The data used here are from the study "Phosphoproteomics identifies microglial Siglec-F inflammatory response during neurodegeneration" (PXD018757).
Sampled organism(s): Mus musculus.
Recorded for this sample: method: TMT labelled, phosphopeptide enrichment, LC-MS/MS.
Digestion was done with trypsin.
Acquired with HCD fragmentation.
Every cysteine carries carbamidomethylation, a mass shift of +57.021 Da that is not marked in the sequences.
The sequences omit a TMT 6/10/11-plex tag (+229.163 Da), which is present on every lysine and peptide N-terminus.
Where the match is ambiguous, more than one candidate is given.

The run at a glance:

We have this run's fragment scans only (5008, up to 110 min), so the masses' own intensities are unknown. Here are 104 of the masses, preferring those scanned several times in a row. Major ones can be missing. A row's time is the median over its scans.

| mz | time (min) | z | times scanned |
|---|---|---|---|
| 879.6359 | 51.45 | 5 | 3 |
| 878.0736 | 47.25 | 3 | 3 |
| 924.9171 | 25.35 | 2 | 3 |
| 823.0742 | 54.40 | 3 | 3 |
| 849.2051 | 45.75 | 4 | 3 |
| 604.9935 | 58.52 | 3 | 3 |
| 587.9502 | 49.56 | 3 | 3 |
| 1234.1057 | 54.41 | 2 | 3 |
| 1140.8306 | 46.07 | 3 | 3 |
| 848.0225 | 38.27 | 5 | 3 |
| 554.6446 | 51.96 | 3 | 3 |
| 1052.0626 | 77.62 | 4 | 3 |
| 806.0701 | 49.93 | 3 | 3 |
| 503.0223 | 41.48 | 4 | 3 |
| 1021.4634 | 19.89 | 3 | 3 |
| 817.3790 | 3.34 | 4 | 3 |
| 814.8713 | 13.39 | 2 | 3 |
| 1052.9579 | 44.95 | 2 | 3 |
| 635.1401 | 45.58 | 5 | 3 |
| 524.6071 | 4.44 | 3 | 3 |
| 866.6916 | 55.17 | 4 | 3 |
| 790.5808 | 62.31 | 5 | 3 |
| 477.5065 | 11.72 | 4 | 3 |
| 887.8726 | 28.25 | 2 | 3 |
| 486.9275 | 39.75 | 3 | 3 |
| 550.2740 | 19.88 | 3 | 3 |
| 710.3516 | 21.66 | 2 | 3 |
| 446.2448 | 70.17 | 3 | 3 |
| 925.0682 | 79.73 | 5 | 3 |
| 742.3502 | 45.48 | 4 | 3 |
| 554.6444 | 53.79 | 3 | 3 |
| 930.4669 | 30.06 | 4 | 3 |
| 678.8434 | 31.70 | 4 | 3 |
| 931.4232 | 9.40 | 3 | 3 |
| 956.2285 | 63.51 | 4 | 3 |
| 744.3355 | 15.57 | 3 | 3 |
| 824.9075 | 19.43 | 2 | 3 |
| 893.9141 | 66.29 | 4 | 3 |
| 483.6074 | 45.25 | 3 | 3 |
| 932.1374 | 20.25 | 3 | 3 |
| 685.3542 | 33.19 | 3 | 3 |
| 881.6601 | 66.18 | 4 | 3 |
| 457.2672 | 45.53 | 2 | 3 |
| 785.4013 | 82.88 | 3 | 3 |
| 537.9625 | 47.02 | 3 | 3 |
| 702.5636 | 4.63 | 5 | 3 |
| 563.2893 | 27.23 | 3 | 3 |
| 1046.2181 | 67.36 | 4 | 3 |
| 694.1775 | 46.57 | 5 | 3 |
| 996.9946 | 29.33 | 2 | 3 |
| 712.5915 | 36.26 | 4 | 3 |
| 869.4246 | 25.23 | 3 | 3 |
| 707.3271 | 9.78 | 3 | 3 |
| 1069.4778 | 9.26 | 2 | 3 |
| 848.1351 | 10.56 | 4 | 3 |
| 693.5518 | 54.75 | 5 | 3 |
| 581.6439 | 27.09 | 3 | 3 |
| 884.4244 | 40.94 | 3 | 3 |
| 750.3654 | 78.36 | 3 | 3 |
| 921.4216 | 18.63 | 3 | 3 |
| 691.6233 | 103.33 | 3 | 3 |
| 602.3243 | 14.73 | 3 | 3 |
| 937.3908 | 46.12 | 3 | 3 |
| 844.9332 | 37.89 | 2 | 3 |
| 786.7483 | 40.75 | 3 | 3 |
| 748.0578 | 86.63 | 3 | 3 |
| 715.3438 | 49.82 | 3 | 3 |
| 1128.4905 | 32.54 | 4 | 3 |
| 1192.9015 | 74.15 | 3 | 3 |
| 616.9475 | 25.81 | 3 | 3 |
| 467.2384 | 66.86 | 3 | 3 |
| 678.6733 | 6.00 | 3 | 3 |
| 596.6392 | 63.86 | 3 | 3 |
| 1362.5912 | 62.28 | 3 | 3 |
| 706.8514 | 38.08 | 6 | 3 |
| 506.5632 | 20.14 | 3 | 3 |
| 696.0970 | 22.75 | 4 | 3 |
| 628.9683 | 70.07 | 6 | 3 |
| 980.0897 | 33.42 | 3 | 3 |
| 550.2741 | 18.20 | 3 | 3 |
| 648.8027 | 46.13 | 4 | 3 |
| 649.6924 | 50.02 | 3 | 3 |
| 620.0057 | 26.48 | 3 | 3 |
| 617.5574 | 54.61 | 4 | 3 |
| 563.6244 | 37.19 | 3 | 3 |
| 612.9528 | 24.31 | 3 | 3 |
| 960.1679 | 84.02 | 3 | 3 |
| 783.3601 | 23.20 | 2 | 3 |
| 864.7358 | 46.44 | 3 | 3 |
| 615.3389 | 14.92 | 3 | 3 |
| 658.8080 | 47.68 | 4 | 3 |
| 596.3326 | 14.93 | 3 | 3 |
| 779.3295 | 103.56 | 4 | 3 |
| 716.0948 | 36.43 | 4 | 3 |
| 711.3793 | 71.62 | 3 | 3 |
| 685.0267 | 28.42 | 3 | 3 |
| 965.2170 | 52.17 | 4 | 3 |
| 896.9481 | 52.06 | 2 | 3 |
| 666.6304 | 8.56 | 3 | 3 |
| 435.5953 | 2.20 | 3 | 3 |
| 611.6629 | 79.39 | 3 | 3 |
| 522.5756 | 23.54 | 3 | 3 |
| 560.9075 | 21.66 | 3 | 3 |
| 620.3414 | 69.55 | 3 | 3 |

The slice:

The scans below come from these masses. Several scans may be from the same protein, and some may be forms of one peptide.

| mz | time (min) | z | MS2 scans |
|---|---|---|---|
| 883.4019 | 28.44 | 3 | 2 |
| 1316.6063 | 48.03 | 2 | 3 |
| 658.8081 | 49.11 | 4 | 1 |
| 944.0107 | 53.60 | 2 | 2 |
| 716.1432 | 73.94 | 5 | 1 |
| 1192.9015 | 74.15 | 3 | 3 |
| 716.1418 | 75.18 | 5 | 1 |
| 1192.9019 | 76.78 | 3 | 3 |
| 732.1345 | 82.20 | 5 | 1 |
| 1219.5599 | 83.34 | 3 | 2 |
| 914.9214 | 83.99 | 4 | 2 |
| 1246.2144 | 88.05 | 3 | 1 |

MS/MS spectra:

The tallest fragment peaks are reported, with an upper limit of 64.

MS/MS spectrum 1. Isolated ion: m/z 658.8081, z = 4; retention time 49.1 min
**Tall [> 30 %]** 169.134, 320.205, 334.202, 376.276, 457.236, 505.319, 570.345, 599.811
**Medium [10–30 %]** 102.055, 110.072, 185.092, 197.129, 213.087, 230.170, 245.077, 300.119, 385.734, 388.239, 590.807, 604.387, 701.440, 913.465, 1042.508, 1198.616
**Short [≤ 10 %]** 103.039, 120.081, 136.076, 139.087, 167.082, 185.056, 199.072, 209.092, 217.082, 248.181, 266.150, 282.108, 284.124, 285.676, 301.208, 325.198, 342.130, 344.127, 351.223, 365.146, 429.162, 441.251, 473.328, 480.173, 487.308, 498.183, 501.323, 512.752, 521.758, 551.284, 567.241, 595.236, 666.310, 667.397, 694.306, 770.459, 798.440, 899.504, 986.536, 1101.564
Best hit: ASLS[Phospho]PMDEPVPDSES[Phospho]PVEK (confident, 98%)
From: Microtubule-associated protein 1B (Map1b, P14873)
Assigned peaks:
mz,ion
102.055,immonium E
169.134,int. PV-CO
185.092,int. PD-CO
197.129,int. PV
199.072,int. SE-H2O
213.087,int. PD
217.082,int. SE
230.170,intact tag
245.077,int. DE
282.108,int. PDS-H2O
300.119,int. PDS
301.208,b1
342.130,int. DEP
344.127,int. PMD
351.223,y4^2
376.276,y1
385.734,y5-H3PO4^2
388.239,b2
429.162,int. PDSE
473.328,a3
487.308,y2-H2O
501.323,b3
505.319,y2
551.284,y8-H3PO4^2
570.345,b4-H3PO4
599.811,y9-H3PO4^2
604.387,y3
667.397,b5-H3PO4
701.440,y4
770.459,y5-H3PO4
798.440,b6-H3PO4
899.504,y6-H3PO4
913.465,b7-H3PO4
986.536,y7-H3PO4
1042.508,b8-H3PO4
1101.564,y8-H3PO4
1198.616,y9-H3PO4

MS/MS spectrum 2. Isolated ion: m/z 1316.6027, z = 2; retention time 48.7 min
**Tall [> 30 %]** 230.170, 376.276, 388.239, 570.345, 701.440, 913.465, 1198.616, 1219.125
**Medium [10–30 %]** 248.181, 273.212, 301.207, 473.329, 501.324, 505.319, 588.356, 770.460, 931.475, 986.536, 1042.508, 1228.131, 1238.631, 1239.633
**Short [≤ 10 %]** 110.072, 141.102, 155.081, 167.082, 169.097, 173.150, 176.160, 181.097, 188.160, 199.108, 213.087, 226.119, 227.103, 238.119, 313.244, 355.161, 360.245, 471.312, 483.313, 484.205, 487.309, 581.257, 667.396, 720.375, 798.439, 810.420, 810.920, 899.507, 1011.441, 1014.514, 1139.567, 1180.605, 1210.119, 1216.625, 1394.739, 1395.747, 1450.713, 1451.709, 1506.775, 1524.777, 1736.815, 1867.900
The same neutral mass as scan 1, at another charge and at about the same time. Shared peaks include scan 1's b1, b2, b3, y1, y2 and y4.
Best hit: ASLS[Phospho]PMDEPVPDSES[Phospho]PVEK (fairly confident, 95%)
From: Microtubule-associated protein 1B (Map1b, P14873)
Assigned peaks:
mz,ion
199.108,int. EP-CO
213.087,int. PD
227.103,int. EP
230.170,intact tag
273.212,a1
301.207,b1
360.245,a2
376.276,y1
388.239,b2
473.329,a3
483.313,b3-H2O
487.309,y2-H2O
501.324,b3
505.319,y2
570.345,b4-H3PO4
667.396,b5-H3PO4
701.440,y4
770.460,y5-H3PO4
798.439,b6-H3PO4
899.507,y6-H3PO4
913.465,b7-H3PO4
986.536,y7-H3PO4
1011.441,b7
1042.508,b8-H3PO4
1139.567,b9-H3PO4
1198.616,y9-H3PO4
1238.631,b10-H3PO4
1239.633,b10-H3PO4 M+1
1394.739,y11-H3PO4
1395.747,y11-H3PO4 M+1
1450.713,b12-H3PO4
1451.709,b12-H3PO4 M+1

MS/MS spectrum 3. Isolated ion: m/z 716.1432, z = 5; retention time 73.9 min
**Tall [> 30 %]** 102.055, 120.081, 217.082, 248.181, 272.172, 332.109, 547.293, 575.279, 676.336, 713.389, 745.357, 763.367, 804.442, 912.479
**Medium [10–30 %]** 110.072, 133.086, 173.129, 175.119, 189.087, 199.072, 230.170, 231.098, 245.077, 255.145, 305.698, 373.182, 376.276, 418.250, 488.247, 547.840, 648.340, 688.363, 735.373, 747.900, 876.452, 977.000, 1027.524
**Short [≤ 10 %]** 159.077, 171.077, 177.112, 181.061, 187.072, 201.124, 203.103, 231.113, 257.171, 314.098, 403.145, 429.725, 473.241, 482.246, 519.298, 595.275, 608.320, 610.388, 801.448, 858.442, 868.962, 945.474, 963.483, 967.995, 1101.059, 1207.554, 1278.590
Best hit: STEESLSEDAFTESELS[Phospho]PIREELLSSEPR (confident, 99%)
From: Oxidation resistance protein 1 (Oxr1, Q4KMM3)
Assigned peaks:
mz,ion
102.055,immonium E
120.081,immonium F
159.077,int. DA-CO
173.129,int. SL-CO
175.119,y1
187.072,int. DA
189.087,int. ES-CO
199.072,int. ES-H2O
201.124,int. SL
203.103,int. TE-CO
217.082,int. ES
230.170,intact tag
231.098,int. TE
245.077,int. ED
255.145,y2-NH3
272.172,y2
314.098,int. SED-H2O
332.109,int. SED
403.145,int. SEDA
418.250,b2
488.247,y4
519.298,a3
547.293,b3
575.279,y5
608.320,y10^2
648.340,a4
676.336,b4
688.363,y6
713.389,y12^2
735.373,a5
745.357,b5-H2O
747.900,y13-H3PO4^2
763.367,b5
801.448,y7
804.442,y14-H3PO4^2
858.442,b6-H2O
868.962,y15-H3PO4^2
876.452,b6
912.479,y8-H2O
945.474,b7-H2O
963.483,b7
977.000,y17-H3PO4^2
1027.524,y18-H3PO4^2
1101.059,y19-H3PO4^2
1207.554,b9
1278.590,b10

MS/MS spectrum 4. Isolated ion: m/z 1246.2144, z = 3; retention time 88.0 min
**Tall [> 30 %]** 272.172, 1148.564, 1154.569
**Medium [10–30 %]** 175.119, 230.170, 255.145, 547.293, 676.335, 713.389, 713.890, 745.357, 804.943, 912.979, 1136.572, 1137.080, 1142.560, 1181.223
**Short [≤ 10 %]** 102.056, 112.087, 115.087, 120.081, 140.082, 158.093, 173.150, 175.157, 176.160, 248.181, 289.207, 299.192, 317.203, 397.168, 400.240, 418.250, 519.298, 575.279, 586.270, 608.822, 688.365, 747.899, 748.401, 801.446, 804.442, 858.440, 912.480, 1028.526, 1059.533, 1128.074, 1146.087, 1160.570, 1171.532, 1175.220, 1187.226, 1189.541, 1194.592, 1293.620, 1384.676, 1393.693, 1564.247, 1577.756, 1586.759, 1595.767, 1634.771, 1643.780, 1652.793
Compared with scan 3, the neutral mass is about 159.94 Da heavier. Shared peaks include scan 3's b3, b4, y1, y2, y5, y6, y7 and y12^2.
Best hit: STEES[Phospho]LS[Phospho]EDAFTESELS[Phospho]PIREELLSSEPR (tentative, 55%); else STEES[Phospho]LSEDAFT[Phospho]ESELS[Phospho]PIREELLSSEPR (doubtful, 25%); else STEES[Phospho]LSEDAFTES[Phospho]ELS[Phospho]PIREELLSSEPR (doubtful, 10%); else STEESLS[Phospho]EDAFT[Phospho]ESELS[Phospho]PIREELLSSEPR (doubtful, 5%)
The doubt is over which residue is modified.
From: Oxidation resistance protein 1 (Oxr1, Q4KMM3)
Assigned peaks (first sequence):
mz,ion
102.056,immonium E
112.087,immonium R-NH3
120.081,immonium F
158.093,y1-NH3
175.119,y1
230.170,intact tag
255.145,y2-NH3
272.172,y2
289.207,a1
317.203,b1
400.240,b2-H2O
418.250,b2
519.298,a3
547.293,b3
575.279,y5
676.335,b4
688.365,y6
713.389,y12^2
713.890,y12^2 M+1
745.357,b5-H3PO4
747.899,y13-H3PO4^2
748.401,y13-H3PO4^2 M+1
801.446,y7
804.442,y14-H3PO4^2
804.943,y14-H3PO4^2 M+1
858.440,b6-H3PO4
912.480,y8-H2O
1059.533,y9
1136.572,y20-H3PO4^2
1137.080,y20-H3PO4^2 M+1

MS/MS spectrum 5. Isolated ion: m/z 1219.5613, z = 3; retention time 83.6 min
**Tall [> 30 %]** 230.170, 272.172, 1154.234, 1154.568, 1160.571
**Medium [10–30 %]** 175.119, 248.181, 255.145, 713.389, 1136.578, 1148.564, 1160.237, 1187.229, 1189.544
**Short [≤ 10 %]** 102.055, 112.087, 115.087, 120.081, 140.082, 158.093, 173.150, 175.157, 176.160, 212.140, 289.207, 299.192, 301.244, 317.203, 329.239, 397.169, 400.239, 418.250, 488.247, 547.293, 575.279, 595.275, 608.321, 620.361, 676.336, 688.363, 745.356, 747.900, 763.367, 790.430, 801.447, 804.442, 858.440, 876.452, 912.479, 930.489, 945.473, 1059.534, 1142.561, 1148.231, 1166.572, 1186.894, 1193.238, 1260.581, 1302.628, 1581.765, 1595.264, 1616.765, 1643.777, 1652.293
Against scan 3, the neutral mass is about 79.98 Da heavier. The peaks in common include scan 3's y1, y2, y4, y5, y6, y7, y10^2 and y12^2.
Best hit: STEESLS[Phospho]EDAFTESELS[Phospho]PIREELLSSEPR (confident, 98%)
From: Oxidation resistance protein 1 (Oxr1, Q4KMM3)
Assigned peaks:
mz,ion
102.055,immonium E
112.087,immonium R-NH3
120.081,immonium F
158.093,y1-NH3
175.119,y1
230.170,intact tag
255.145,y2-NH3
272.172,y2
289.207,a1
317.203,b1
400.239,b2-H2O
418.250,b2
488.247,y4
547.293,b3
575.279,y5
608.321,y10^2
676.336,b4
688.363,y6
713.389,y12^2
745.356,b5-H2O
747.900,y13-H3PO4^2
763.367,b5
801.447,y7
804.442,y14-H3PO4^2
858.440,b6-H2O
876.452,b6
912.479,y8-H2O
930.489,y8
945.473,b7-H3PO4
1059.534,y9
1136.578,y20-H3PO4^2
1186.894,p-H3PO4^3
1187.229,p-H3PO4^3 M+1
1189.544,b9-H3PO4
1260.581,b10-H3PO4

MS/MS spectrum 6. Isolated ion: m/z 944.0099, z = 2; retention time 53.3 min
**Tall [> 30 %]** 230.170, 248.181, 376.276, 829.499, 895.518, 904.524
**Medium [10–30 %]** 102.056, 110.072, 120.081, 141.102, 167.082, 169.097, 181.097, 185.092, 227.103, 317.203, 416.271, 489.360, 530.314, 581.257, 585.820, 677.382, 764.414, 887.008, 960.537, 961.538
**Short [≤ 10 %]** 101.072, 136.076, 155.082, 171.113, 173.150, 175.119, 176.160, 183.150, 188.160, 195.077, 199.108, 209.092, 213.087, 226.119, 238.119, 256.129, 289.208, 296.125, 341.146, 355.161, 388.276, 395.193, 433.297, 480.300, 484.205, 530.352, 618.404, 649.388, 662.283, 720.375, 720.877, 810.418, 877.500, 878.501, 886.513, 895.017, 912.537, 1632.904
Best hit: SVNFSLT[Phospho]PNEIK (confident, 99%)
From: Microtubule-associated protein 1B (Map1b, P14873)
Assigned peaks:
mz,ion
102.056,immonium E
120.081,immonium F
230.170,intact tag
289.208,a1
317.203,b1
341.146,int. PNE
376.276,y1
388.276,a2
416.271,b2
489.360,y2
530.314,b3
618.404,y3
649.388,a4
677.382,b4
764.414,b5
829.499,y5
877.500,b6
895.017,p-H3PO4^2
912.537,y6-H3PO4
960.537,b7-H3PO4

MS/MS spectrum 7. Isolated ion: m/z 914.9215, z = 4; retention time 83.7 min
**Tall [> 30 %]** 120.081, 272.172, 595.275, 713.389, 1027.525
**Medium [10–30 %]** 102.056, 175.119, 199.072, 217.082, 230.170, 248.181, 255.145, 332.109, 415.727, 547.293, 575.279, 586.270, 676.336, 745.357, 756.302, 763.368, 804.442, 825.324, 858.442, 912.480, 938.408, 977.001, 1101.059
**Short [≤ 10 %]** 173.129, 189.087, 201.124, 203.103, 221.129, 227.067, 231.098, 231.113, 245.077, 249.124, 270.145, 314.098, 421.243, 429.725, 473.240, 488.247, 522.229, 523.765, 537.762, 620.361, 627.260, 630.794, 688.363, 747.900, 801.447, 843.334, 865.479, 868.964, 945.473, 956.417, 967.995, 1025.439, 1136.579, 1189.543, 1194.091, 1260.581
Same neutral mass as scan 5, in a different charge state and at about the same time. A modification may sit on another residue here, which would move the fragments between the two sites. The peaks in common include scan 5's y1, y2, y4, y5, y6, y7 and y12^2.
Best hit: S[Phospho]TEESLSEDAFTESELS[Phospho]PIREELLSSEPR (fairly confident, 85%); else ST[Phospho]EESLSEDAFTESELS[Phospho]PIREELLSSEPR (doubtful, 10%); else STEES[Phospho]LSEDAFTESELS[Phospho]PIREELLSSEPR (doubtful, 5%)
The doubt is over which residue is modified.
From: Oxidation resistance protein 1 (Oxr1, Q4KMM3)
Assigned peaks (first sequence):
mz,ion
102.056,immonium E
120.081,immonium F
173.129,int. SL-CO
175.119,y1
189.087,int. ES-CO
199.072,int. ES-H2O
201.124,int. SL
203.103,int. TE-CO
217.082,int. ES
221.129,int. FT-CO
227.067,int. ED-H2O
230.170,intact tag
231.098,int. TE
231.113,int. FT-H2O
245.077,int. ED
249.124,int. FT
255.145,y2-NH3
272.172,y2
314.098,int. SED-H2O
332.109,int. SED
488.247,y4
575.279,y5
627.260,b3
688.363,y6
713.389,y12^2
745.357,b5-H3PO4
747.900,y13-H3PO4^2
756.302,b4
801.447,y7
804.442,y14-H3PO4^2
825.324,b5-H2O
843.334,b5
858.442,b6-H3PO4
868.964,y15-H3PO4^2
912.480,y8-H2O
938.408,b6-H2O
945.473,b7-H3PO4
956.417,b6
977.001,y17-H3PO4^2
1025.439,b7-H2O
1027.525,y18-H3PO4^2
1101.059,y19-H3PO4^2
1136.579,y20-H3PO4^2
1189.543,b9-H3PO4
1194.091,y21-H3PO4^2
1260.581,b10-H3PO4

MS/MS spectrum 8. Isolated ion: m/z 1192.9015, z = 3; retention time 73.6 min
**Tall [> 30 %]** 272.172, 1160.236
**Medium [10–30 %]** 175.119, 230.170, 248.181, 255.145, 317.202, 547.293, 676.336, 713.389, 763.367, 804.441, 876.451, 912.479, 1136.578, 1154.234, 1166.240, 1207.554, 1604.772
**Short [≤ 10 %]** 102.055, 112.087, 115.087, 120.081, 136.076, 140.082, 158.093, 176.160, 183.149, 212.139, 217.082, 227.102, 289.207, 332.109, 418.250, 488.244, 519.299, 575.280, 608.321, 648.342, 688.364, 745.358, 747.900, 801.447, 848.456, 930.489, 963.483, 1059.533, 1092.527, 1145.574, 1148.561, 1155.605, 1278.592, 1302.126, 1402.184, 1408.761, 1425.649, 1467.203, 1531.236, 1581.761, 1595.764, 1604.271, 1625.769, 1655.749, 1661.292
The same neutral mass as scan 3, in a different charge state and at about the same time. Recurring here: that scan's y1, y2, y4, y5, y6, y7, y10^2 and y12^2.
Best hit: STEESLSEDAFTESELS[Phospho]PIREELLSSEPR (confident, 99%)
From: Oxidation resistance protein 1 (Oxr1, Q4KMM3)
Assigned peaks:
mz,ion
102.055,immonium E
112.087,immonium R-NH3
120.081,immonium F
158.093,y1-NH3
175.119,y1
217.082,int. ES
227.102,int. EP
230.170,intact tag
255.145,y2-NH3
272.172,y2
289.207,a1
317.202,b1
332.109,int. SED
418.250,b2
488.244,y4
519.299,a3
547.293,b3
575.280,y5
608.321,y10^2
648.342,a4
676.336,b4
688.364,y6
713.389,y12^2
745.358,b5-H2O
747.900,y13-H3PO4^2
763.367,b5
801.447,y7
804.441,y14-H3PO4^2
848.456,a6
876.451,b6
912.479,y8-H2O
930.489,y8
963.483,b7
1059.533,y9
1092.527,b8
1136.578,y20-H3PO4^2
1160.236,p-H3PO4^3
1207.554,b9
1278.592,b10
1302.126,y23-H3PO4^2
1402.184,y25-H3PO4^2
1425.649,b11
1531.236,y27-H3PO4^2
1581.761,y28-H3PO4^2
1604.271,b27-H3PO4^2
1604.772,b27-H3PO4^2 M+1
1655.749,b13

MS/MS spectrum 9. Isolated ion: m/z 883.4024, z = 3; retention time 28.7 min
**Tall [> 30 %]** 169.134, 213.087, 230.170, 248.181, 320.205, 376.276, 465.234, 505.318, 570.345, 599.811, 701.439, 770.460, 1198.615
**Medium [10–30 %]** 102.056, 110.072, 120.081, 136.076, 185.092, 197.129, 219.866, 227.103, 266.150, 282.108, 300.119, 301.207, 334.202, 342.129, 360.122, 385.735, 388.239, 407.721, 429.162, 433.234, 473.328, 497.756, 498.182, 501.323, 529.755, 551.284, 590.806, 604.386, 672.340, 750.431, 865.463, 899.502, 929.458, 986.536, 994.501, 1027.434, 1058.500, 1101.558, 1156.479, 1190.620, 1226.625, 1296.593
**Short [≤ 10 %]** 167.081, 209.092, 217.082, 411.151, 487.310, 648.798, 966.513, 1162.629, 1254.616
Compared with scan 1, the neutral mass is about 15.98 Da heavier. The peaks in common include scan 1's b1, b2, b3, y1, y2, y3 and y4.
Best hit: ASLS[Phospho]PM[Oxidation]DEPVPDSES[Phospho]PVEK (confident, 98%)
From: Microtubule-associated protein 1B (Map1b, P14873)
Assigned peaks:
mz,ion
102.056,immonium E
169.134,int. PV-CO
185.092,int. PD-CO
197.129,int. PV
209.092,int. EP-H2O
213.087,int. PD
217.082,int. SE
227.103,int. EP
230.170,intact tag
282.108,int. PDS-H2O
300.119,int. PDS
301.207,b1
342.129,int. DEP
360.122,int. PM[Oxidation]D
376.276,y1
385.735,y5-H3PO4^2
388.239,b2
429.162,int. PDSE
473.328,a3
487.310,y2-H2O
501.323,b3
505.318,y2
551.284,y8-H3PO4^2
570.345,b4-H3PO4
599.811,y9-H3PO4^2
604.386,y3
648.798,y9^2
701.439,y4
770.460,y5-H3PO4
899.502,y6-H3PO4
929.458,b7-H3PO4
986.536,y7-H3PO4
1027.434,b7
1058.500,b8-H3PO4
1101.558,y8-H3PO4
1156.479,b8
1198.615,y9-H3PO4
1254.616,b10-H3PO4
1296.593,y9

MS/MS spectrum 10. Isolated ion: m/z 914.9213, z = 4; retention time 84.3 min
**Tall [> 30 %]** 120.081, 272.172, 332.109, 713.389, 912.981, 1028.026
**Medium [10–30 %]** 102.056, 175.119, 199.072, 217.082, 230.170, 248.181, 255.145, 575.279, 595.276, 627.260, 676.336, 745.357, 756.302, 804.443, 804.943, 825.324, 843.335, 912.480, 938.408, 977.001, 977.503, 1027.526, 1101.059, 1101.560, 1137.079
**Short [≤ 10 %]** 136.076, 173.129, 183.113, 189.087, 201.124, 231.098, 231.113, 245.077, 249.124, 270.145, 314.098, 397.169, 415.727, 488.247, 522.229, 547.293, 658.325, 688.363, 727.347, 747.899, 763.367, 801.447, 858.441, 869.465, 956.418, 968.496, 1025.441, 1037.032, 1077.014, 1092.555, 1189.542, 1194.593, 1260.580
The same precursor as scan 7. Shared peaks include that scan's b6, y1, y2, y4, y5, y6, y7 and y12^2.
Best hit: S[Phospho]TEESLSEDAFTESELS[Phospho]PIREELLSSEPR (fairly confident, 95%); else ST[Phospho]EESLSEDAFTESELS[Phospho]PIREELLSSEPR (doubtful, 5%)
The doubt is over which residue is modified.
From: Oxidation resistance protein 1 (Oxr1, Q4KMM3)
Assigned peaks (first sequence):
mz,ion
102.056,immonium E
120.081,immonium F
173.129,int. SL-CO
175.119,y1
183.113,int. SL-H2O
189.087,int. ES-CO
199.072,int. ES-H2O
201.124,int. SL
217.082,int. ES
230.170,intact tag
231.098,int. TE
231.113,int. FT-H2O
245.077,int. ED
249.124,int. FT
255.145,y2-NH3
272.172,y2
314.098,int. SED-H2O
332.109,int. SED
397.169,b1
488.247,y4
575.279,y5
627.260,b3
658.325,b4-H3PO4
688.363,y6
713.389,y12^2
745.357,b5-H3PO4
747.899,y13-H3PO4^2
756.302,b4
801.447,y7
804.443,y14-H3PO4^2
804.943,y14-H3PO4^2 M+1
825.324,b5-H2O
843.335,b5
858.441,b6-H3PO4
912.480,y8-H2O
938.408,b6-H2O
956.418,b6
977.001,y17-H3PO4^2
977.503,y17-H3PO4^2 M+1
1025.441,b7-H2O
1027.526,y18-H3PO4^2
1028.026,y18-H3PO4^2 M+1
1101.059,y19-H3PO4^2
1101.560,y19-H3PO4^2 M+1
1189.542,b9-H3PO4
1260.580,b10-H3PO4

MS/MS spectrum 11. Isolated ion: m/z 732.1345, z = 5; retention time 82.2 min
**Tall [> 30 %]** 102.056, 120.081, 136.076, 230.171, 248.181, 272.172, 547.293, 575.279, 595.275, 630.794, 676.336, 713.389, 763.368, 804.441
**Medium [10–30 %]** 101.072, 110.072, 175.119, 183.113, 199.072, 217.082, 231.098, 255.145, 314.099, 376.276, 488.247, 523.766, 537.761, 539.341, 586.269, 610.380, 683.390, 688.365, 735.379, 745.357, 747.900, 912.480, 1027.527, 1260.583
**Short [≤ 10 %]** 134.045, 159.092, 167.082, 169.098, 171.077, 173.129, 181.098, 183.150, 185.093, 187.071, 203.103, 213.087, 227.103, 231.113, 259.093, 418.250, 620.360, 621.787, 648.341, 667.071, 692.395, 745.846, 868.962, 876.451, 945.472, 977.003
Same neutral mass as scan 10, in a different charge state, but 2 min earlier. A modification may sit on another residue here, which would move the fragments between the two sites. Recurring here: that scan's y1, y2, y4, y5, y6 and y12^2.
Best hit: STEESLS[Phospho]EDAFTESELS[Phospho]PIREELLSSEPR (confident, 99%)
From: Oxidation resistance protein 1 (Oxr1, Q4KMM3)
Assigned peaks:
mz,ion
102.056,immonium E
120.081,immonium F
175.119,y1
187.071,int. DA
199.072,int. ES-H2O
203.103,int. TE-CO
213.087,int. TE-H2O
217.082,int. ES
227.103,int. EP
230.171,intact tag
231.098,int. TE
255.145,y2-NH3
259.093,int. EE
272.172,y2
418.250,b2
488.247,y4
547.293,b3
575.279,y5
648.341,a4
676.336,b4
688.365,y6
713.389,y12^2
745.357,b5-H2O
747.900,y13-H3PO4^2
763.368,b5
804.441,y14-H3PO4^2
868.962,y15-H3PO4^2
876.451,b6
912.480,y8-H2O
945.472,b7-H3PO4
977.003,y17-H3PO4^2
1027.527,y18-H3PO4^2
1260.583,b10-H3PO4

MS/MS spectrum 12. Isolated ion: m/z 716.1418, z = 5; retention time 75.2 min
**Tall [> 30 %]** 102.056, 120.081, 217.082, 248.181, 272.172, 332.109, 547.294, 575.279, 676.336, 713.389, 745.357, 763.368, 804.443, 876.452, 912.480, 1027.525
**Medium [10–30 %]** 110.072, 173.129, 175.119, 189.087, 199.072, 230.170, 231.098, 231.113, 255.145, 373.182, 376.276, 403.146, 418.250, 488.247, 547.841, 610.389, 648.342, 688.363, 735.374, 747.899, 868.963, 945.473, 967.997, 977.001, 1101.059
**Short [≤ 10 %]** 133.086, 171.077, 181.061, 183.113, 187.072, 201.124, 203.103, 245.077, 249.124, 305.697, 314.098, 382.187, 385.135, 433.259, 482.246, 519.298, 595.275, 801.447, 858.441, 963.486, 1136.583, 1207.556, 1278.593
The same precursor as scan 3. Shared peaks include scan 3's b10, y1, y2, y4, y5, y6, y7 and y12^2.
Best hit: STEESLSEDAFTESELS[Phospho]PIREELLSSEPR (confident, 99%)
From: Oxidation resistance protein 1 (Oxr1, Q4KMM3)
Assigned peaks:
mz,ion
102.056,immonium E
120.081,immonium F
173.129,int. SL-CO
175.119,y1
183.113,int. SL-H2O
187.072,int. DA
189.087,int. ES-CO
199.072,int. ES-H2O
201.124,int. SL
203.103,int. TE-CO
217.082,int. ES
230.170,intact tag
231.098,int. TE
231.113,int. FT-H2O
245.077,int. ED
249.124,int. FT
255.145,y2-NH3
272.172,y2
314.098,int. SED-H2O
332.109,int. SED
403.146,int. SEDA
418.250,b2
488.247,y4
519.298,a3
547.294,b3
575.279,y5
648.342,a4
676.336,b4
688.363,y6
713.389,y12^2
735.374,a5
745.357,b5-H2O
747.899,y13-H3PO4^2
763.368,b5
801.447,y7
804.443,y14-H3PO4^2
858.441,b6-H2O
868.963,y15-H3PO4^2
876.452,b6
912.480,y8-H2O
945.473,b7-H2O
963.486,b7
977.001,y17-H3PO4^2
1027.525,y18-H3PO4^2
1101.059,y19-H3PO4^2
1136.583,y20-H3PO4^2
1207.556,b9
1278.593,b10

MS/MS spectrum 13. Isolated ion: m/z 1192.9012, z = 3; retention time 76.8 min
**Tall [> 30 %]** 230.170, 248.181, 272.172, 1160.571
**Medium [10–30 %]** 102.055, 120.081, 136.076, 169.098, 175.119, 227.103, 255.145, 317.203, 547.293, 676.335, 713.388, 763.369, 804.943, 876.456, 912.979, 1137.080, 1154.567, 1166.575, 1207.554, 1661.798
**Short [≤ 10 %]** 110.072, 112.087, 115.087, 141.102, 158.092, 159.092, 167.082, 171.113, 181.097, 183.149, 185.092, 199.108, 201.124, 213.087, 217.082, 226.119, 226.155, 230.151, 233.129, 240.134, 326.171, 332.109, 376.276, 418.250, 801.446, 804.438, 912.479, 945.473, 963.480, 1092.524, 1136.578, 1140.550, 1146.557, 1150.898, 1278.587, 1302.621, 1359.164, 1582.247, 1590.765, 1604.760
The same precursor as scan 8, but 3 min later. Recurring here: that scan's b7, b8, b9, b10, y1, y2, y7 and y12^2.
Best hit: STEESLSEDAFTESELS[Phospho]PIREELLSSEPR (fairly confident, 95%)
From: Oxidation resistance protein 1 (Oxr1, Q4KMM3)
Assigned peaks:
mz,ion
102.055,immonium E
112.087,immonium R-NH3
120.081,immonium F
158.092,y1-NH3
175.119,y1
230.170,intact tag
255.145,y2-NH3
272.172,y2
317.203,b1
332.109,int. SED
418.250,b2
547.293,b3
676.335,b4
713.388,y12^2
763.369,b5
801.446,y7
804.438,y14-H3PO4^2
804.943,y14-H3PO4^2 M+1
876.456,b6
912.479,y8-H2O
945.473,b7-H2O
963.480,b7
1092.524,b8
1136.578,y20-H3PO4^2
1207.554,b9
1278.587,b10

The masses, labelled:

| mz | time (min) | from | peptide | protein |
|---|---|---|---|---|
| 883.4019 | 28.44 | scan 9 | ASLS[Phospho]PM[Oxidation]DEPVPDSES[Phospho]PVEK | Map1b |
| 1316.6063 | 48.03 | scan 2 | ASLS[Phospho]PMDEPVPDSES[Phospho]PVEK | Map1b |
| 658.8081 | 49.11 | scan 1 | ASLS[Phospho]PMDEPVPDSES[Phospho]PVEK | Map1b |
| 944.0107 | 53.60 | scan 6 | SVNFSLT[Phospho]PNEIK | Map1b |
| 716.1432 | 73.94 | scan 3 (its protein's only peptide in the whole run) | STEESLSEDAFTESELS[Phospho]PIREELLSSEPR | Oxr1 (rests on one peptide) |
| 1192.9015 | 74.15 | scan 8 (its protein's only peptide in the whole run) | STEESLSEDAFTESELS[Phospho]PIREELLSSEPR | Oxr1 (rests on one peptide) |
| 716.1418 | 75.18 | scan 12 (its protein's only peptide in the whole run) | STEESLSEDAFTESELS[Phospho]PIREELLSSEPR | Oxr1 (rests on one peptide) |
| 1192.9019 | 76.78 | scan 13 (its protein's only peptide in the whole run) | STEESLSEDAFTESELS[Phospho]PIREELLSSEPR | Oxr1 (rests on one peptide) |
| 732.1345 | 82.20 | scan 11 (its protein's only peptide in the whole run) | STEESLS[Phospho]EDAFTESELS[Phospho]PIREELLSSEPR | Oxr1 (rests on one peptide) |
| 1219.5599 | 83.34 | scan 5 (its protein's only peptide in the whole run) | STEESLS[Phospho]EDAFTESELS[Phospho]PIREELLSSEPR | Oxr1 (rests on one peptide) |
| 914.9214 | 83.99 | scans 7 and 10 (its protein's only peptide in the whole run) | S[Phospho]TEESLSEDAFTESELS[Phospho]PIREELLSSEPR (site uncertain) | Oxr1 (rests on one peptide) |
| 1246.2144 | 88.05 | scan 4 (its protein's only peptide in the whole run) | STEES[Phospho]LS[Phospho]EDAFTESELS[Phospho]PIREELLSSEPR (site uncertain) | Oxr1 (rests on one peptide) |

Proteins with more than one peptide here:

- Scans 1, 2, 6 and 9: 2 peptides of Microtubule-associated protein 1B (Map1b, P14873). These scans cover residues 1271-1282 and 1370-1388 of its 2464 residues.